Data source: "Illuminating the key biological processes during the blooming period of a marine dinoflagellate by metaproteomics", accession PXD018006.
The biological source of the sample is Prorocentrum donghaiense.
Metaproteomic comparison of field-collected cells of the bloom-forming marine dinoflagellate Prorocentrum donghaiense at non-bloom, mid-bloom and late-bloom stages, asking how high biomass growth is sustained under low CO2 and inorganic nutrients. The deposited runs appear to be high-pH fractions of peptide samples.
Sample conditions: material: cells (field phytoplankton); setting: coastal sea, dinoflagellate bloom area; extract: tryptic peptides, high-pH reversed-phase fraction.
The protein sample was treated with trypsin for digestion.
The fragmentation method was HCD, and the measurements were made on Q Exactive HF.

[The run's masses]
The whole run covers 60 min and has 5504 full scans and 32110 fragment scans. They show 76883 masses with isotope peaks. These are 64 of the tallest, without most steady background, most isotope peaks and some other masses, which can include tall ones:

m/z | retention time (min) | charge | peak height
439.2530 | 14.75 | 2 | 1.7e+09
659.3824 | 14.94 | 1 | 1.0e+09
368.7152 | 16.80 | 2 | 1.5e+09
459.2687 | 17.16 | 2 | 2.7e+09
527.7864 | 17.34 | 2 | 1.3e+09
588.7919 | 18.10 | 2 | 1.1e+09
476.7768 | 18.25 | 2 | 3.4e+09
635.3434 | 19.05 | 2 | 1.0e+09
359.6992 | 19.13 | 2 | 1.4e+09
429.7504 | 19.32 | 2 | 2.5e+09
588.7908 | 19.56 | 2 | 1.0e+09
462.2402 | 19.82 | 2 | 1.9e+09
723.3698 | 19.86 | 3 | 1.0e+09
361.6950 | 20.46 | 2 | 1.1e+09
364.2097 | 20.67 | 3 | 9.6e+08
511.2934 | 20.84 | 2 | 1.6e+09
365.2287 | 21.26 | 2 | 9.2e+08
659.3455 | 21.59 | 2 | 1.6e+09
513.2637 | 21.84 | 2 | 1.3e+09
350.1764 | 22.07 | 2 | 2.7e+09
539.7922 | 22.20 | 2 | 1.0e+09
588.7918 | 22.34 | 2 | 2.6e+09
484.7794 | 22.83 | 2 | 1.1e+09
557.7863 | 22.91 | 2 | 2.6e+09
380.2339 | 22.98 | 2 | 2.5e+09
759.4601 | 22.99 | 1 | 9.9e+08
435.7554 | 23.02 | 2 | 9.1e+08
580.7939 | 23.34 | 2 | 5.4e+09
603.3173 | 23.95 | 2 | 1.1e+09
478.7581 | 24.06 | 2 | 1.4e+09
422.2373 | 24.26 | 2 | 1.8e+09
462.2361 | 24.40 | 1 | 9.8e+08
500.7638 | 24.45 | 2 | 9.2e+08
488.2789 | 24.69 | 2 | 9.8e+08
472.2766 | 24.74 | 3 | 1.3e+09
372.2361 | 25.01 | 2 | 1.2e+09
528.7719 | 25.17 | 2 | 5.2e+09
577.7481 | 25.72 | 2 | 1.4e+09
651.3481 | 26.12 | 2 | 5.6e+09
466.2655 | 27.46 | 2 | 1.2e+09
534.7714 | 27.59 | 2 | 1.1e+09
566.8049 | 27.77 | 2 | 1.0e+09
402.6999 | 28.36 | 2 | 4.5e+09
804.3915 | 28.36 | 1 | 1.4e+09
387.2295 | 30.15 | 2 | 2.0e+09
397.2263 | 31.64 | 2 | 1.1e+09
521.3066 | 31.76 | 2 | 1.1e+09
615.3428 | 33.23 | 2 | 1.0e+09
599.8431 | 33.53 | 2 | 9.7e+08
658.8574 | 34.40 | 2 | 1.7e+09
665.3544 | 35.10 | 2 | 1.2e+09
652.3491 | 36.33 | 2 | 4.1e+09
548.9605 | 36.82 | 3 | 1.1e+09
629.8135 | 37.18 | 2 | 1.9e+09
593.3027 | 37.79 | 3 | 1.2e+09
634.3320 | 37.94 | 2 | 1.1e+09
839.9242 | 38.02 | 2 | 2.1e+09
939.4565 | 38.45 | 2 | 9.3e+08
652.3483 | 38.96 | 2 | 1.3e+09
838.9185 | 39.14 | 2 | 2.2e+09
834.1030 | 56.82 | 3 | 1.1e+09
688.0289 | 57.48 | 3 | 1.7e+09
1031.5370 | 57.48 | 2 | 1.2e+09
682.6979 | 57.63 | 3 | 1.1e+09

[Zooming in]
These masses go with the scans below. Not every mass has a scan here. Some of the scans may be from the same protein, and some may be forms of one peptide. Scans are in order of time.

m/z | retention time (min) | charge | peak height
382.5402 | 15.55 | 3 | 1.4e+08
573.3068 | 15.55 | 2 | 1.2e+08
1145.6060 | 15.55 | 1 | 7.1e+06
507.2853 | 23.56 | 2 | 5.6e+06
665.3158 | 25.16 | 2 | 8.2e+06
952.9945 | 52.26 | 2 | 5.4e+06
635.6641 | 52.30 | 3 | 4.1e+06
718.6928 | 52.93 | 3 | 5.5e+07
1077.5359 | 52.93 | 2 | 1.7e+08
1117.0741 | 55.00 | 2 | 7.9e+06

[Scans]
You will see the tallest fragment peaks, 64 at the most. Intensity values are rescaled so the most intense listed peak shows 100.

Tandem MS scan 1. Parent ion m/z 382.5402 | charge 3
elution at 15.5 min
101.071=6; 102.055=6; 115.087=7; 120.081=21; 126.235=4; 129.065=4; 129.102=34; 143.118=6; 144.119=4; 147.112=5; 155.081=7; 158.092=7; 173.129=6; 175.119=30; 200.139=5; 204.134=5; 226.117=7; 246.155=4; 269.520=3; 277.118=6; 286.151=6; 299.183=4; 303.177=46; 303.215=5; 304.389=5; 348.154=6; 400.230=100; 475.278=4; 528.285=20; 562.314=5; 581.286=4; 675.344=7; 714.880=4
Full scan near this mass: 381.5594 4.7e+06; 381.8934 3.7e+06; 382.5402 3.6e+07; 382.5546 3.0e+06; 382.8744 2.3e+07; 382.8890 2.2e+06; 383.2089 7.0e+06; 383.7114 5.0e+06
ID: AKFEAAGAPGAR
Posterior probability: 95%
Marked peaks:
101.071=6 AG-CO internal; 102.055=6 immonium E; 115.087=7 ?; 120.081=21 immonium F; 126.235=4 ?; 129.065=4 AG internal; 129.102=34 ?; 143.118=6 ?; 144.119=4 ?; 147.112=5 ?; 155.081=7 PG internal; 158.092=7 y1-NH3; 173.129=6 ?; 175.119=30 y1; 200.139=5 b2; 204.134=5 ?; 226.117=7 GAP internal; 246.155=4 y2; 269.520=3 ?; 277.118=6 FE internal; 286.151=6 y3-NH3; 299.183=4 ?; 303.177=46 y3; 303.215=5 ?; 304.389=5 ?; 348.154=6 FEA internal; 400.230=100 y4; 475.278=4 ?; 528.285=20 y6; 562.314=5 ?; 581.286=4 ?; 675.344=7 b7; 714.880=4 ?

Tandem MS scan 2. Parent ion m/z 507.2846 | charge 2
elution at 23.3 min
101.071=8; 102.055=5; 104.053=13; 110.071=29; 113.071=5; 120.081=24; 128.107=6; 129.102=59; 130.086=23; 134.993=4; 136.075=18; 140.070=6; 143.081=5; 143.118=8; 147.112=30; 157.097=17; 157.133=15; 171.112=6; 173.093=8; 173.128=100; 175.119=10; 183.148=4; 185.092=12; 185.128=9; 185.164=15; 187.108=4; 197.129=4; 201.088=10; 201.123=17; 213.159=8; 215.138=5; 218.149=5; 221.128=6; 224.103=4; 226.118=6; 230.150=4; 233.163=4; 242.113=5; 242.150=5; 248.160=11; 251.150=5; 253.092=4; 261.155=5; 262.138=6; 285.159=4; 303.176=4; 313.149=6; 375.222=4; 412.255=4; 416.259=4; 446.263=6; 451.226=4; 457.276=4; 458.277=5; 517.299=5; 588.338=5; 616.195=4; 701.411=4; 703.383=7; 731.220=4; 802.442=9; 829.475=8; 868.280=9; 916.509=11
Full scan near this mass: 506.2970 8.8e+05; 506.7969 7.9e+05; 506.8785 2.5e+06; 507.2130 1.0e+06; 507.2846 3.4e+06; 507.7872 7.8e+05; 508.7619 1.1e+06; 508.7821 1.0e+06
ID: PSGALAAAIDK
Posterior probability: 99%
Marked peaks:
101.071=8 ?; 102.055=5 ?; 104.053=13 ?; 110.071=29 ?; 113.071=5 ?; 120.081=24 ?; 128.107=6 ?; 129.102=59 y1-H2O; 130.086=23 y1-NH3; 134.993=4 ?; 136.075=18 ?; 140.070=6 ?; 143.081=5 ?; 143.118=8 ?; 147.112=30 y1; 157.097=17 a2; 157.133=15 ?; 171.112=6 ?; 173.093=8 ?; 173.128=100 ?; 175.119=10 ?; 183.148=4 ?; 185.092=12 b2; 185.128=9 ?; 185.164=15 ?; 187.108=4 ?; 197.129=4 ?; 201.088=10 ?; 201.123=17 ?; 213.159=8 ?; 215.138=5 ?; 218.149=5 ?; 221.128=6 ?; 224.103=4 b3-H2O; 226.118=6 ?; 230.150=4 ?; 233.163=4 ?; 242.113=5 b3; 242.150=5 GAL internal; 248.160=11 ?; 251.150=5 ?; 253.092=4 ?; 261.155=5 ?; 262.138=6 y2; 285.159=4 ?; 303.176=4 ?; 313.149=6 b4; 375.222=4 y3; 412.255=4 ?; 416.259=4 ?; 446.263=6 y4; 451.226=4 ?; 457.276=4 ?; 458.277=5 ?; 517.299=5 y5; 588.338=5 y6; 616.195=4 ?; 701.411=4 y7; 703.383=7 ?; 731.220=4 ?; 802.442=9 ?; 829.475=8 y9; 868.280=9 ?; 916.509=11 y10

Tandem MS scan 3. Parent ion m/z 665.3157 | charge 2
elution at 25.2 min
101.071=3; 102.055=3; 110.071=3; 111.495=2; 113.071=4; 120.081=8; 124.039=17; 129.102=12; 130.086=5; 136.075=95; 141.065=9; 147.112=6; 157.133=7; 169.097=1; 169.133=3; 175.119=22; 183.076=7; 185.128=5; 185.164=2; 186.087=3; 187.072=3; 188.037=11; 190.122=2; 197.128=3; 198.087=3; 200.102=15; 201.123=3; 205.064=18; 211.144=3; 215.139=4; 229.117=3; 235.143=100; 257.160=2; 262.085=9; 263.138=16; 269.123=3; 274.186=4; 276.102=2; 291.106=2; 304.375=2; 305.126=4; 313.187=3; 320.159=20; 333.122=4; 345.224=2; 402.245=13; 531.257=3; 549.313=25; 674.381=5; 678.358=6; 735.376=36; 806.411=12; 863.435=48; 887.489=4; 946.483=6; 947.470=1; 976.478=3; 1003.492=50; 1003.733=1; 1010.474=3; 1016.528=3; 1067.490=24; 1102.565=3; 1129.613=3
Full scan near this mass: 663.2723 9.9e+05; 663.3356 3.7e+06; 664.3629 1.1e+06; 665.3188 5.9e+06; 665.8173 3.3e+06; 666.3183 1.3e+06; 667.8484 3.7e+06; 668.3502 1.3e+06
ID: YVGM[+15.9949]GAGEFGAVR
Posterior probability: 99%
Marked peaks:
101.071=3 ?; 102.055=3 immonium E; 110.071=3 ?; 111.495=2 ?; 113.071=4 ?; 120.081=8 immonium F; 124.039=17 ?; 129.102=12 ?; 130.086=5 ?; 136.075=95 immonium Y; 141.065=9 ?; 147.112=6 ?; 157.133=7 ?; 169.097=1 ?; 169.133=3 ?; 175.119=22 y1; 183.076=7 ?; 185.128=5 ?; 185.164=2 ?; 186.087=3 GAG internal; 187.072=3 GE internal; 188.037=11 ?; 190.122=2 ?; 197.128=3 ?; 198.087=3 ?; 200.102=15 ?; 201.123=3 ?; 205.064=18 GM[+15.9949] internal; 211.144=3 ?; 215.139=4 ?; 229.117=3 ?; 235.143=100 a2; 257.160=2 y2-NH3; 262.085=9 GM[+15.9949]G internal; 263.138=16 b2; 269.123=3 ?; 274.186=4 y2; 276.102=2 M[+15.9949]GA internal; 291.106=2 ?; 304.375=2 ?; 305.126=4 ?; 313.187=3 ?; 320.159=20 b3; 333.122=4 GM[+15.9949]GA internal; 345.224=2 y3; 402.245=13 y4; 531.257=3 b6-CH4SO; 549.313=25 y5; 674.381=5 ?; 678.358=6 y6; 735.376=36 y7; 806.411=12 y8; 863.435=48 y9; 887.489=4 ?; 946.483=6 ?; 947.470=1 ?; 976.478=3 ?; 1003.492=50 y11-CH4SO; 1003.733=1 ?; 1010.474=3 y10; 1016.528=3 ?; 1067.490=24 y11; 1102.565=3 y12-CH4SO; 1129.613=3 ?

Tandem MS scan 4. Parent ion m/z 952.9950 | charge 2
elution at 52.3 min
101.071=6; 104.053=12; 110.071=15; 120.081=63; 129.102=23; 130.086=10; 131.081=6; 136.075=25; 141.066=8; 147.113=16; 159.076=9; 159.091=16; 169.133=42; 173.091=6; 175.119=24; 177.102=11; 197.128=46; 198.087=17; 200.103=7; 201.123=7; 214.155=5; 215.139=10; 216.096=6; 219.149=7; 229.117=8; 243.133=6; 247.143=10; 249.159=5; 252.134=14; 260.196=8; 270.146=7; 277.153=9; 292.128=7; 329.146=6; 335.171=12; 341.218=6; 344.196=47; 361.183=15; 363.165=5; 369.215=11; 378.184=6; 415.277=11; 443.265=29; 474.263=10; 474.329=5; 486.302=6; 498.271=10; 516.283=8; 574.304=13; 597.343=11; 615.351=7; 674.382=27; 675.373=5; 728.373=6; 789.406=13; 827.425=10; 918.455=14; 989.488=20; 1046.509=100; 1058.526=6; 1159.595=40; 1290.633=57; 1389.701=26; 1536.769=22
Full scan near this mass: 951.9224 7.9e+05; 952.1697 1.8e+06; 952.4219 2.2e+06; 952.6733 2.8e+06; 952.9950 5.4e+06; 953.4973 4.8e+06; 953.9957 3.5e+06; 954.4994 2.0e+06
ID: ATPVFVMLGAEDTVIGER
Posterior probability: 99%
Marked peaks:
101.071=6 ?; 104.053=12 immonium M; 110.071=15 ?; 120.081=63 immonium F; 129.102=23 ?; 130.086=10 ?; 131.081=6 ?; 136.075=25 ?; 141.066=8 ?; 147.113=16 ?; 159.076=9 ?; 159.091=16 ?; 169.133=42 PV-CO internal; 173.091=6 b2; 175.119=24 y1; 177.102=11 ?; 197.128=46 PV internal; 198.087=17 ?; 200.103=7 ?; 201.123=7 TV internal; 214.155=5 ?; 215.139=10 ?; 216.096=6 ?; 219.149=7 VF-CO internal; 229.117=8 ?; 243.133=6 ?; 247.143=10 VF internal; 249.159=5 ?; 252.134=14 b3-H2O; 260.196=8 ?; 270.146=7 b3; 277.153=9 ?; 292.128=7 ?; 329.146=6 ?; 335.171=12 ?; 341.218=6 a4; 344.196=47 PVF internal; 361.183=15 y3; 363.165=5 ?; 369.215=11 b4; 378.184=6 FVM internal; 415.277=11 ?; 443.265=29 PVFV internal; 474.263=10 y4; 474.329=5 ?; 486.302=6 ?; 498.271=10 b5-H2O; 516.283=8 b5; 574.304=13 PVFVM internal; 597.343=11 b6-H2O; 615.351=7 b6; 674.382=27 y6; 675.373=5 ?; 728.373=6 b7-H2O; 789.406=13 y7; 827.425=10 ?; 918.455=14 y8; 989.488=20 y9; 1046.509=100 y10; 1058.526=6 ?; 1159.595=40 y11; 1290.633=57 y12; 1389.701=26 y13; 1536.769=22 y14

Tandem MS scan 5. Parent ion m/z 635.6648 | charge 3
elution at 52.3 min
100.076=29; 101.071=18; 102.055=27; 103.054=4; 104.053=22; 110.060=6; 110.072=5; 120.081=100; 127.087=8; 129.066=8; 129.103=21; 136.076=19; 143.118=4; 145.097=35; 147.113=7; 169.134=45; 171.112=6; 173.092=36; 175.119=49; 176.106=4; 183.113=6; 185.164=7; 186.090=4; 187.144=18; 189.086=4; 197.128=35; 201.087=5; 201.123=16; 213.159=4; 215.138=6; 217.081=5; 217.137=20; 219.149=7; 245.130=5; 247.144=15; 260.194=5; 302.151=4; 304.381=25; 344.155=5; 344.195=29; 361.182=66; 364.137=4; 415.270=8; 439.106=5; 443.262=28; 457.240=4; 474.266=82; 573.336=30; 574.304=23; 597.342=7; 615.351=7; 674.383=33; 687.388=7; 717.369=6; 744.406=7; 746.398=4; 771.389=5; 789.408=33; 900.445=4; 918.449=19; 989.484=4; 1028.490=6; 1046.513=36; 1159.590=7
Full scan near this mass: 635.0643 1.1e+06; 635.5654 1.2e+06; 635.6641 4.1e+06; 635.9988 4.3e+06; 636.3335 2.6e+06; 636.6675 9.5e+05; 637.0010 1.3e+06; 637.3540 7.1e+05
The same neutral mass as scan 4, at another charge and at about the same time. Recurring here: that scan's y3, y4, y6, y7, y8, y9, y10 and y11.
ID: ATPVFVMLGAEDTVIGER
Posterior probability: 99%
Marked peaks:
100.076=29 ?; 101.071=18 GA-CO internal; 102.055=27 immonium E; 103.054=4 ?; 104.053=22 immonium M; 110.060=6 ?; 110.072=5 ?; 120.081=100 immonium F; 127.087=8 ?; 129.066=8 GA internal; 129.103=21 ?; 136.076=19 ?; 143.118=4 LG-CO internal; 145.097=35 a2; 147.113=7 ?; 169.134=45 PV-CO internal; 171.112=6 LG internal; 173.092=36 b2; 175.119=49 y1; 176.106=4 ?; 183.113=6 TV-H2O internal; 185.164=7 VI-CO internal; 186.090=4 ?; 187.144=18 ?; 189.086=4 DT-CO internal; 197.128=35 PV internal; 201.087=5 AE internal; 201.123=16 TV internal; 213.159=4 VI internal; 215.138=6 ?; 217.081=5 DT internal; 217.137=20 ML-CO internal; 219.149=7 VF-CO internal; 245.130=5 ML internal; 247.144=15 VF internal; 260.194=5 ?; 302.151=4 MLG internal; 304.381=25 ?; 344.155=5 y3-NH3; 344.195=29 PVF internal; 361.182=66 y3; 364.137=4 ?; 415.270=8 ?; 439.106=5 ?; 443.262=28 PVFV internal; 457.240=4 y4-NH3; 474.266=82 y4; 573.336=30 y5; 574.304=23 PVFVM internal; 597.342=7 b6-H2O; 615.351=7 b6; 674.383=33 y6; 687.388=7 PVFVML internal; 717.369=6 ?; 744.406=7 ?; 746.398=4 b7; 771.389=5 y7-H2O; 789.408=33 y7; 900.445=4 y8-H2O; 918.449=19 y8; 989.484=4 y9; 1028.490=6 y10-H2O; 1046.513=36 y10; 1159.590=7 y11

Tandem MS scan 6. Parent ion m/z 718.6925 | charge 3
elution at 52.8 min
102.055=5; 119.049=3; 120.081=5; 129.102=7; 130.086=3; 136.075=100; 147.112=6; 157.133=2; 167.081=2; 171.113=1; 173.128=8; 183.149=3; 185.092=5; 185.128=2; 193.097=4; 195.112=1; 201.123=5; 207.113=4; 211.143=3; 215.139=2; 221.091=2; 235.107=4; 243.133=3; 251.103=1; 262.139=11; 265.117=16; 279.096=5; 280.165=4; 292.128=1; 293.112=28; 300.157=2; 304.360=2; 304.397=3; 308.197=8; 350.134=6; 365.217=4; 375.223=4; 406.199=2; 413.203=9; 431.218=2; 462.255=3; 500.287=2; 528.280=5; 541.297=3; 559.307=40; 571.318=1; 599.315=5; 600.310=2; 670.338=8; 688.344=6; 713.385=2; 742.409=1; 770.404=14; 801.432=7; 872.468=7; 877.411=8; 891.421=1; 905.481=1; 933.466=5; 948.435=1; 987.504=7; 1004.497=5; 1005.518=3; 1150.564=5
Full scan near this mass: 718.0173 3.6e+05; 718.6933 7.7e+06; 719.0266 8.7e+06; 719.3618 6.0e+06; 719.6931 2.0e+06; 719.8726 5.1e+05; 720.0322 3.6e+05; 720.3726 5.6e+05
ID: YELPPLGYAYDALEPSIDK
Posterior probability: 99%
Marked peaks:
102.055=5 immonium E; 119.049=3 ?; 120.081=5 ?; 129.102=7 y1-H2O; 130.086=3 y1-NH3; 136.075=100 immonium Y; 147.112=6 y1; 157.133=2 AL-CO internal; 167.081=2 PS-H2O internal; 171.113=1 LG internal; 173.128=8 SI-CO internal; 183.149=3 LP-CO internal; 185.092=5 PS internal; 185.128=2 AL internal; 193.097=4 GY-CO internal; 195.112=1 PP internal; 201.123=5 SI internal; 207.113=4 YA-CO internal; 211.143=3 LP internal; 215.139=2 EL-CO internal; 221.091=2 GY internal; 235.107=4 YA internal; 243.133=3 EL internal; 251.103=1 YD-CO internal; 262.139=11 y2; 265.117=16 a2; 279.096=5 YD internal; 280.165=4 ?; 292.128=1 GYA internal; 293.112=28 b2; 300.157=2 DAL internal; 304.360=2 ?; 304.397=3 ?; 308.197=8 LPP internal; 350.134=6 AYD internal; 365.217=4 PPLG internal; 375.223=4 y3; 406.199=2 b3; 413.203=9 PSID internal; 431.218=2 ?; 462.255=3 y4; 500.287=2 ?; 528.280=5 PPLGY internal; 541.297=3 y5-H2O; 559.307=40 y5; 571.318=1 ?; 599.315=5 PPLGYA internal; 600.310=2 ?; 670.338=8 y6-H2O; 688.344=6 y6; 713.385=2 b6; 742.409=1 a7; 770.404=14 b7; 801.432=7 y7; 872.468=7 y8; 877.411=8 ?; 891.421=1 ?; 905.481=1 ?; 933.466=5 b8; 948.435=1 ?; 987.504=7 y9; 1004.497=5 b9; 1005.518=3 ?; 1150.564=5 y10

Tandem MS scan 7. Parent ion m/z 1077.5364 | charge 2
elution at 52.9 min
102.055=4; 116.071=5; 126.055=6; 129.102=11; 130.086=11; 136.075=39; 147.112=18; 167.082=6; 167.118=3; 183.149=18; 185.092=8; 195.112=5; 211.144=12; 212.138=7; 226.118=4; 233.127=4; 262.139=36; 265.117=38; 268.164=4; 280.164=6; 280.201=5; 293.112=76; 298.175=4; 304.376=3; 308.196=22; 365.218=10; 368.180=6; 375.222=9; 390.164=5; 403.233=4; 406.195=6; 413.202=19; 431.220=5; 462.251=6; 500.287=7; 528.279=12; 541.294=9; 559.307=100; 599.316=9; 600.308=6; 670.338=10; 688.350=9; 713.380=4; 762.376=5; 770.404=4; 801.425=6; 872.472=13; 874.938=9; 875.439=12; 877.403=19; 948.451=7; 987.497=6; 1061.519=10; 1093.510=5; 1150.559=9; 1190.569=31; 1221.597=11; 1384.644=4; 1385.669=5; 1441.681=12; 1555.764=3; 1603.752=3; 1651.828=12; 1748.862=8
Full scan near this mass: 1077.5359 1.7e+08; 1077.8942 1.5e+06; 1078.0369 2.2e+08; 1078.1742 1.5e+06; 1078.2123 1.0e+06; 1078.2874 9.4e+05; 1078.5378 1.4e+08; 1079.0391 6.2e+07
Same neutral mass as scan 6, at another charge and at about the same time. Recurring here: that scan's y3, y4, y5, y6, y7, y8, y9 and y10.
ID: YELPPLGYAYDALEPSIDK
Posterior probability: 99%
Marked peaks:
102.055=4 immonium E; 116.071=5 ?; 126.055=6 ?; 129.102=11 y1-H2O; 130.086=11 y1-NH3; 136.075=39 immonium Y; 147.112=18 y1; 167.082=6 PS-H2O internal; 167.118=3 PP-CO internal; 183.149=18 LP-CO internal; 185.092=8 PS internal; 195.112=5 PP internal; 211.144=12 LP internal; 212.138=7 ?; 226.118=4 ?; 233.127=4 ?; 262.139=36 y2; 265.117=38 a2; 268.164=4 PLG internal; 280.164=6 PSI-H2O internal; 280.201=5 ?; 293.112=76 b2; 298.175=4 PSI internal; 304.376=3 ?; 308.196=22 LPP internal; 365.218=10 PPLG internal; 368.180=6 ?; 375.222=9 y3; 390.164=5 ?; 403.233=4 ?; 406.195=6 b3; 413.202=19 PSID internal; 431.220=5 ?; 462.251=6 y4; 500.287=7 ?; 528.279=12 PPLGY internal; 541.294=9 y5-H2O; 559.307=100 y5; 599.316=9 PPLGYA internal; 600.308=6 b5; 670.338=10 y6-H2O; 688.350=9 y6; 713.380=4 b6; 762.376=5 ?; 770.404=4 b7; 801.425=6 y7; 872.472=13 y8; 874.938=9 y16++; 875.439=12 y16++ isotope; 877.403=19 ?; 948.451=7 ?; 987.497=6 y9; 1061.519=10 ?; 1093.510=5 ?; 1150.559=9 y10; 1190.569=31 ?; 1221.597=11 y11; 1384.644=4 y12; 1385.669=5 ?; 1441.681=12 y13; 1555.764=3 ?; 1603.752=3 ?; 1651.828=12 y15; 1748.862=8 y16

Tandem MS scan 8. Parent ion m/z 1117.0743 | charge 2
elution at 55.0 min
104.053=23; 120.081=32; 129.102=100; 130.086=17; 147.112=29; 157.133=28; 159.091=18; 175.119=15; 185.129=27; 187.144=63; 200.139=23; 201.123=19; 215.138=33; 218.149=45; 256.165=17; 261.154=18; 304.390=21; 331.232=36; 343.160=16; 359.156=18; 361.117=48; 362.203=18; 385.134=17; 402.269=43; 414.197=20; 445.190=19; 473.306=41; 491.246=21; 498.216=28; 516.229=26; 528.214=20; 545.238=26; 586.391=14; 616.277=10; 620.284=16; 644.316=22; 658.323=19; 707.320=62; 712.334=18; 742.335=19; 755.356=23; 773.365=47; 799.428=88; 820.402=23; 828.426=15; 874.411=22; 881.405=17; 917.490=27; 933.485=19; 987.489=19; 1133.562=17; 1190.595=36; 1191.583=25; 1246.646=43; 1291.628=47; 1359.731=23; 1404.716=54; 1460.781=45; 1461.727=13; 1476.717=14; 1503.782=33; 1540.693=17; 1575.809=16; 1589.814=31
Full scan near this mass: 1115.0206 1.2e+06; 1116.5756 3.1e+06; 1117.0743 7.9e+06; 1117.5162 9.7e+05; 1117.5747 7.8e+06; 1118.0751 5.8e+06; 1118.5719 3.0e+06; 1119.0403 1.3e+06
ID: AIMNDLAVLTGAELISEETGGK as its M+1 isotope
Posterior probability: 99%
Marked peaks:
104.053=23 immonium M; 120.081=32 ?; 129.102=100 y1-H2O; 130.086=17 y1-NH3; 147.112=29 y1; 157.133=28 a2; 159.091=18 ?; 175.119=15 ?; 185.129=27 b2; 187.144=63 ?; 200.139=23 ?; 201.123=19 ?; 215.138=33 ?; 218.149=45 ?; 256.165=17 ?; 261.154=18 y3; 304.390=21 ?; 331.232=36 ?; 343.160=16 NDL internal; 359.156=18 TGAE internal; 361.117=48 MND internal; 362.203=18 y4; 385.134=17 ?; 402.269=43 ?; 414.197=20 NDLA internal; 445.190=19 ?; 473.306=41 ?; 491.246=21 y5; 498.216=28 ?; 516.229=26 ?; 528.214=20 b5-NH3; 545.238=26 b5; 586.391=14 ?; 616.277=10 ?; 620.284=16 y6; 644.316=22 ?; 658.323=19 b6; 707.320=62 y7; 712.334=18 b7-NH3; 742.335=19 ?; 755.356=23 ?; 773.365=47 ?; 799.428=88 ?; 820.402=23 y8; 828.426=15 b8; 874.411=22 ?; 881.405=17 ?; 917.490=27 ?; 933.485=19 y9; 987.489=19 ?; 1133.562=17 y11; 1190.595=36 y12; 1191.583=25 ?; 1246.646=43 ?; 1291.628=47 y13; 1359.731=23 ?; 1404.716=54 y14; 1460.781=45 ?; 1461.727=13 ?; 1476.717=14 ?; 1503.782=33 y15; 1540.693=17 ?; 1575.809=16 ?; 1589.814=31 ?

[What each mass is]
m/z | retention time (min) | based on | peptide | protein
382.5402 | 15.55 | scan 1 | AKFEAAGAPGAR | Superoxide dismutase [Fe] (A0ABN9XBY3)
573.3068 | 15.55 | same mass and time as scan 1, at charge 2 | AKFEAAGAPGAR | Superoxide dismutase [Fe] (A0ABN9XBY3)
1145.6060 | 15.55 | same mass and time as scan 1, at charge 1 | AKFEAAGAPGAR | Superoxide dismutase [Fe] (A0ABN9XBY3)
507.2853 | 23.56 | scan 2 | PSGALAAAIDK | Superoxide dismutase [Fe] (A0ABN9XBY3)
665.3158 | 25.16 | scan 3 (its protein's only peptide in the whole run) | YVGM[+15.9949]GAGEFGAVR | PH domain-containing protein (A0ABN9W2W7) (rests on one peptide)
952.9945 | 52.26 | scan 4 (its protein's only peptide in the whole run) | ATPVFVMLGAEDTVIGER | 1-alkyl-2-acetylglycerophosphocholine esterase (A0ABN9T4F3) (rests on one peptide)
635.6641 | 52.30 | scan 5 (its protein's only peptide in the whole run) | ATPVFVMLGAEDTVIGER | 1-alkyl-2-acetylglycerophosphocholine esterase (A0ABN9T4F3) (rests on one peptide)
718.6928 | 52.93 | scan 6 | YELPPLGYAYDALEPSIDK | Superoxide dismutase [Fe] (A0ABN9XBY3)
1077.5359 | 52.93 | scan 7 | YELPPLGYAYDALEPSIDK | Superoxide dismutase [Fe] (A0ABN9XBY3)
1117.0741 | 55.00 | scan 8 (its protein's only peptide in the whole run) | AIMNDLAVLTGAELISEETGGK as its M+1 isotope | [F-actin]-monooxygenase MICAL1-3-like Rossman domain-containing protein (A0ABN9T4J6) (rests on one peptide)

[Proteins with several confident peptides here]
- Scans 1, 2, 6 and 7: 3 peptides of Superoxide dismutase [Fe] (PCOR1329_LOCUS74928, A0ABN9XBY3, Prorocentrum cordatum). These scans cover residues 62-80, 150-160 and 170-181 of its 280 residues.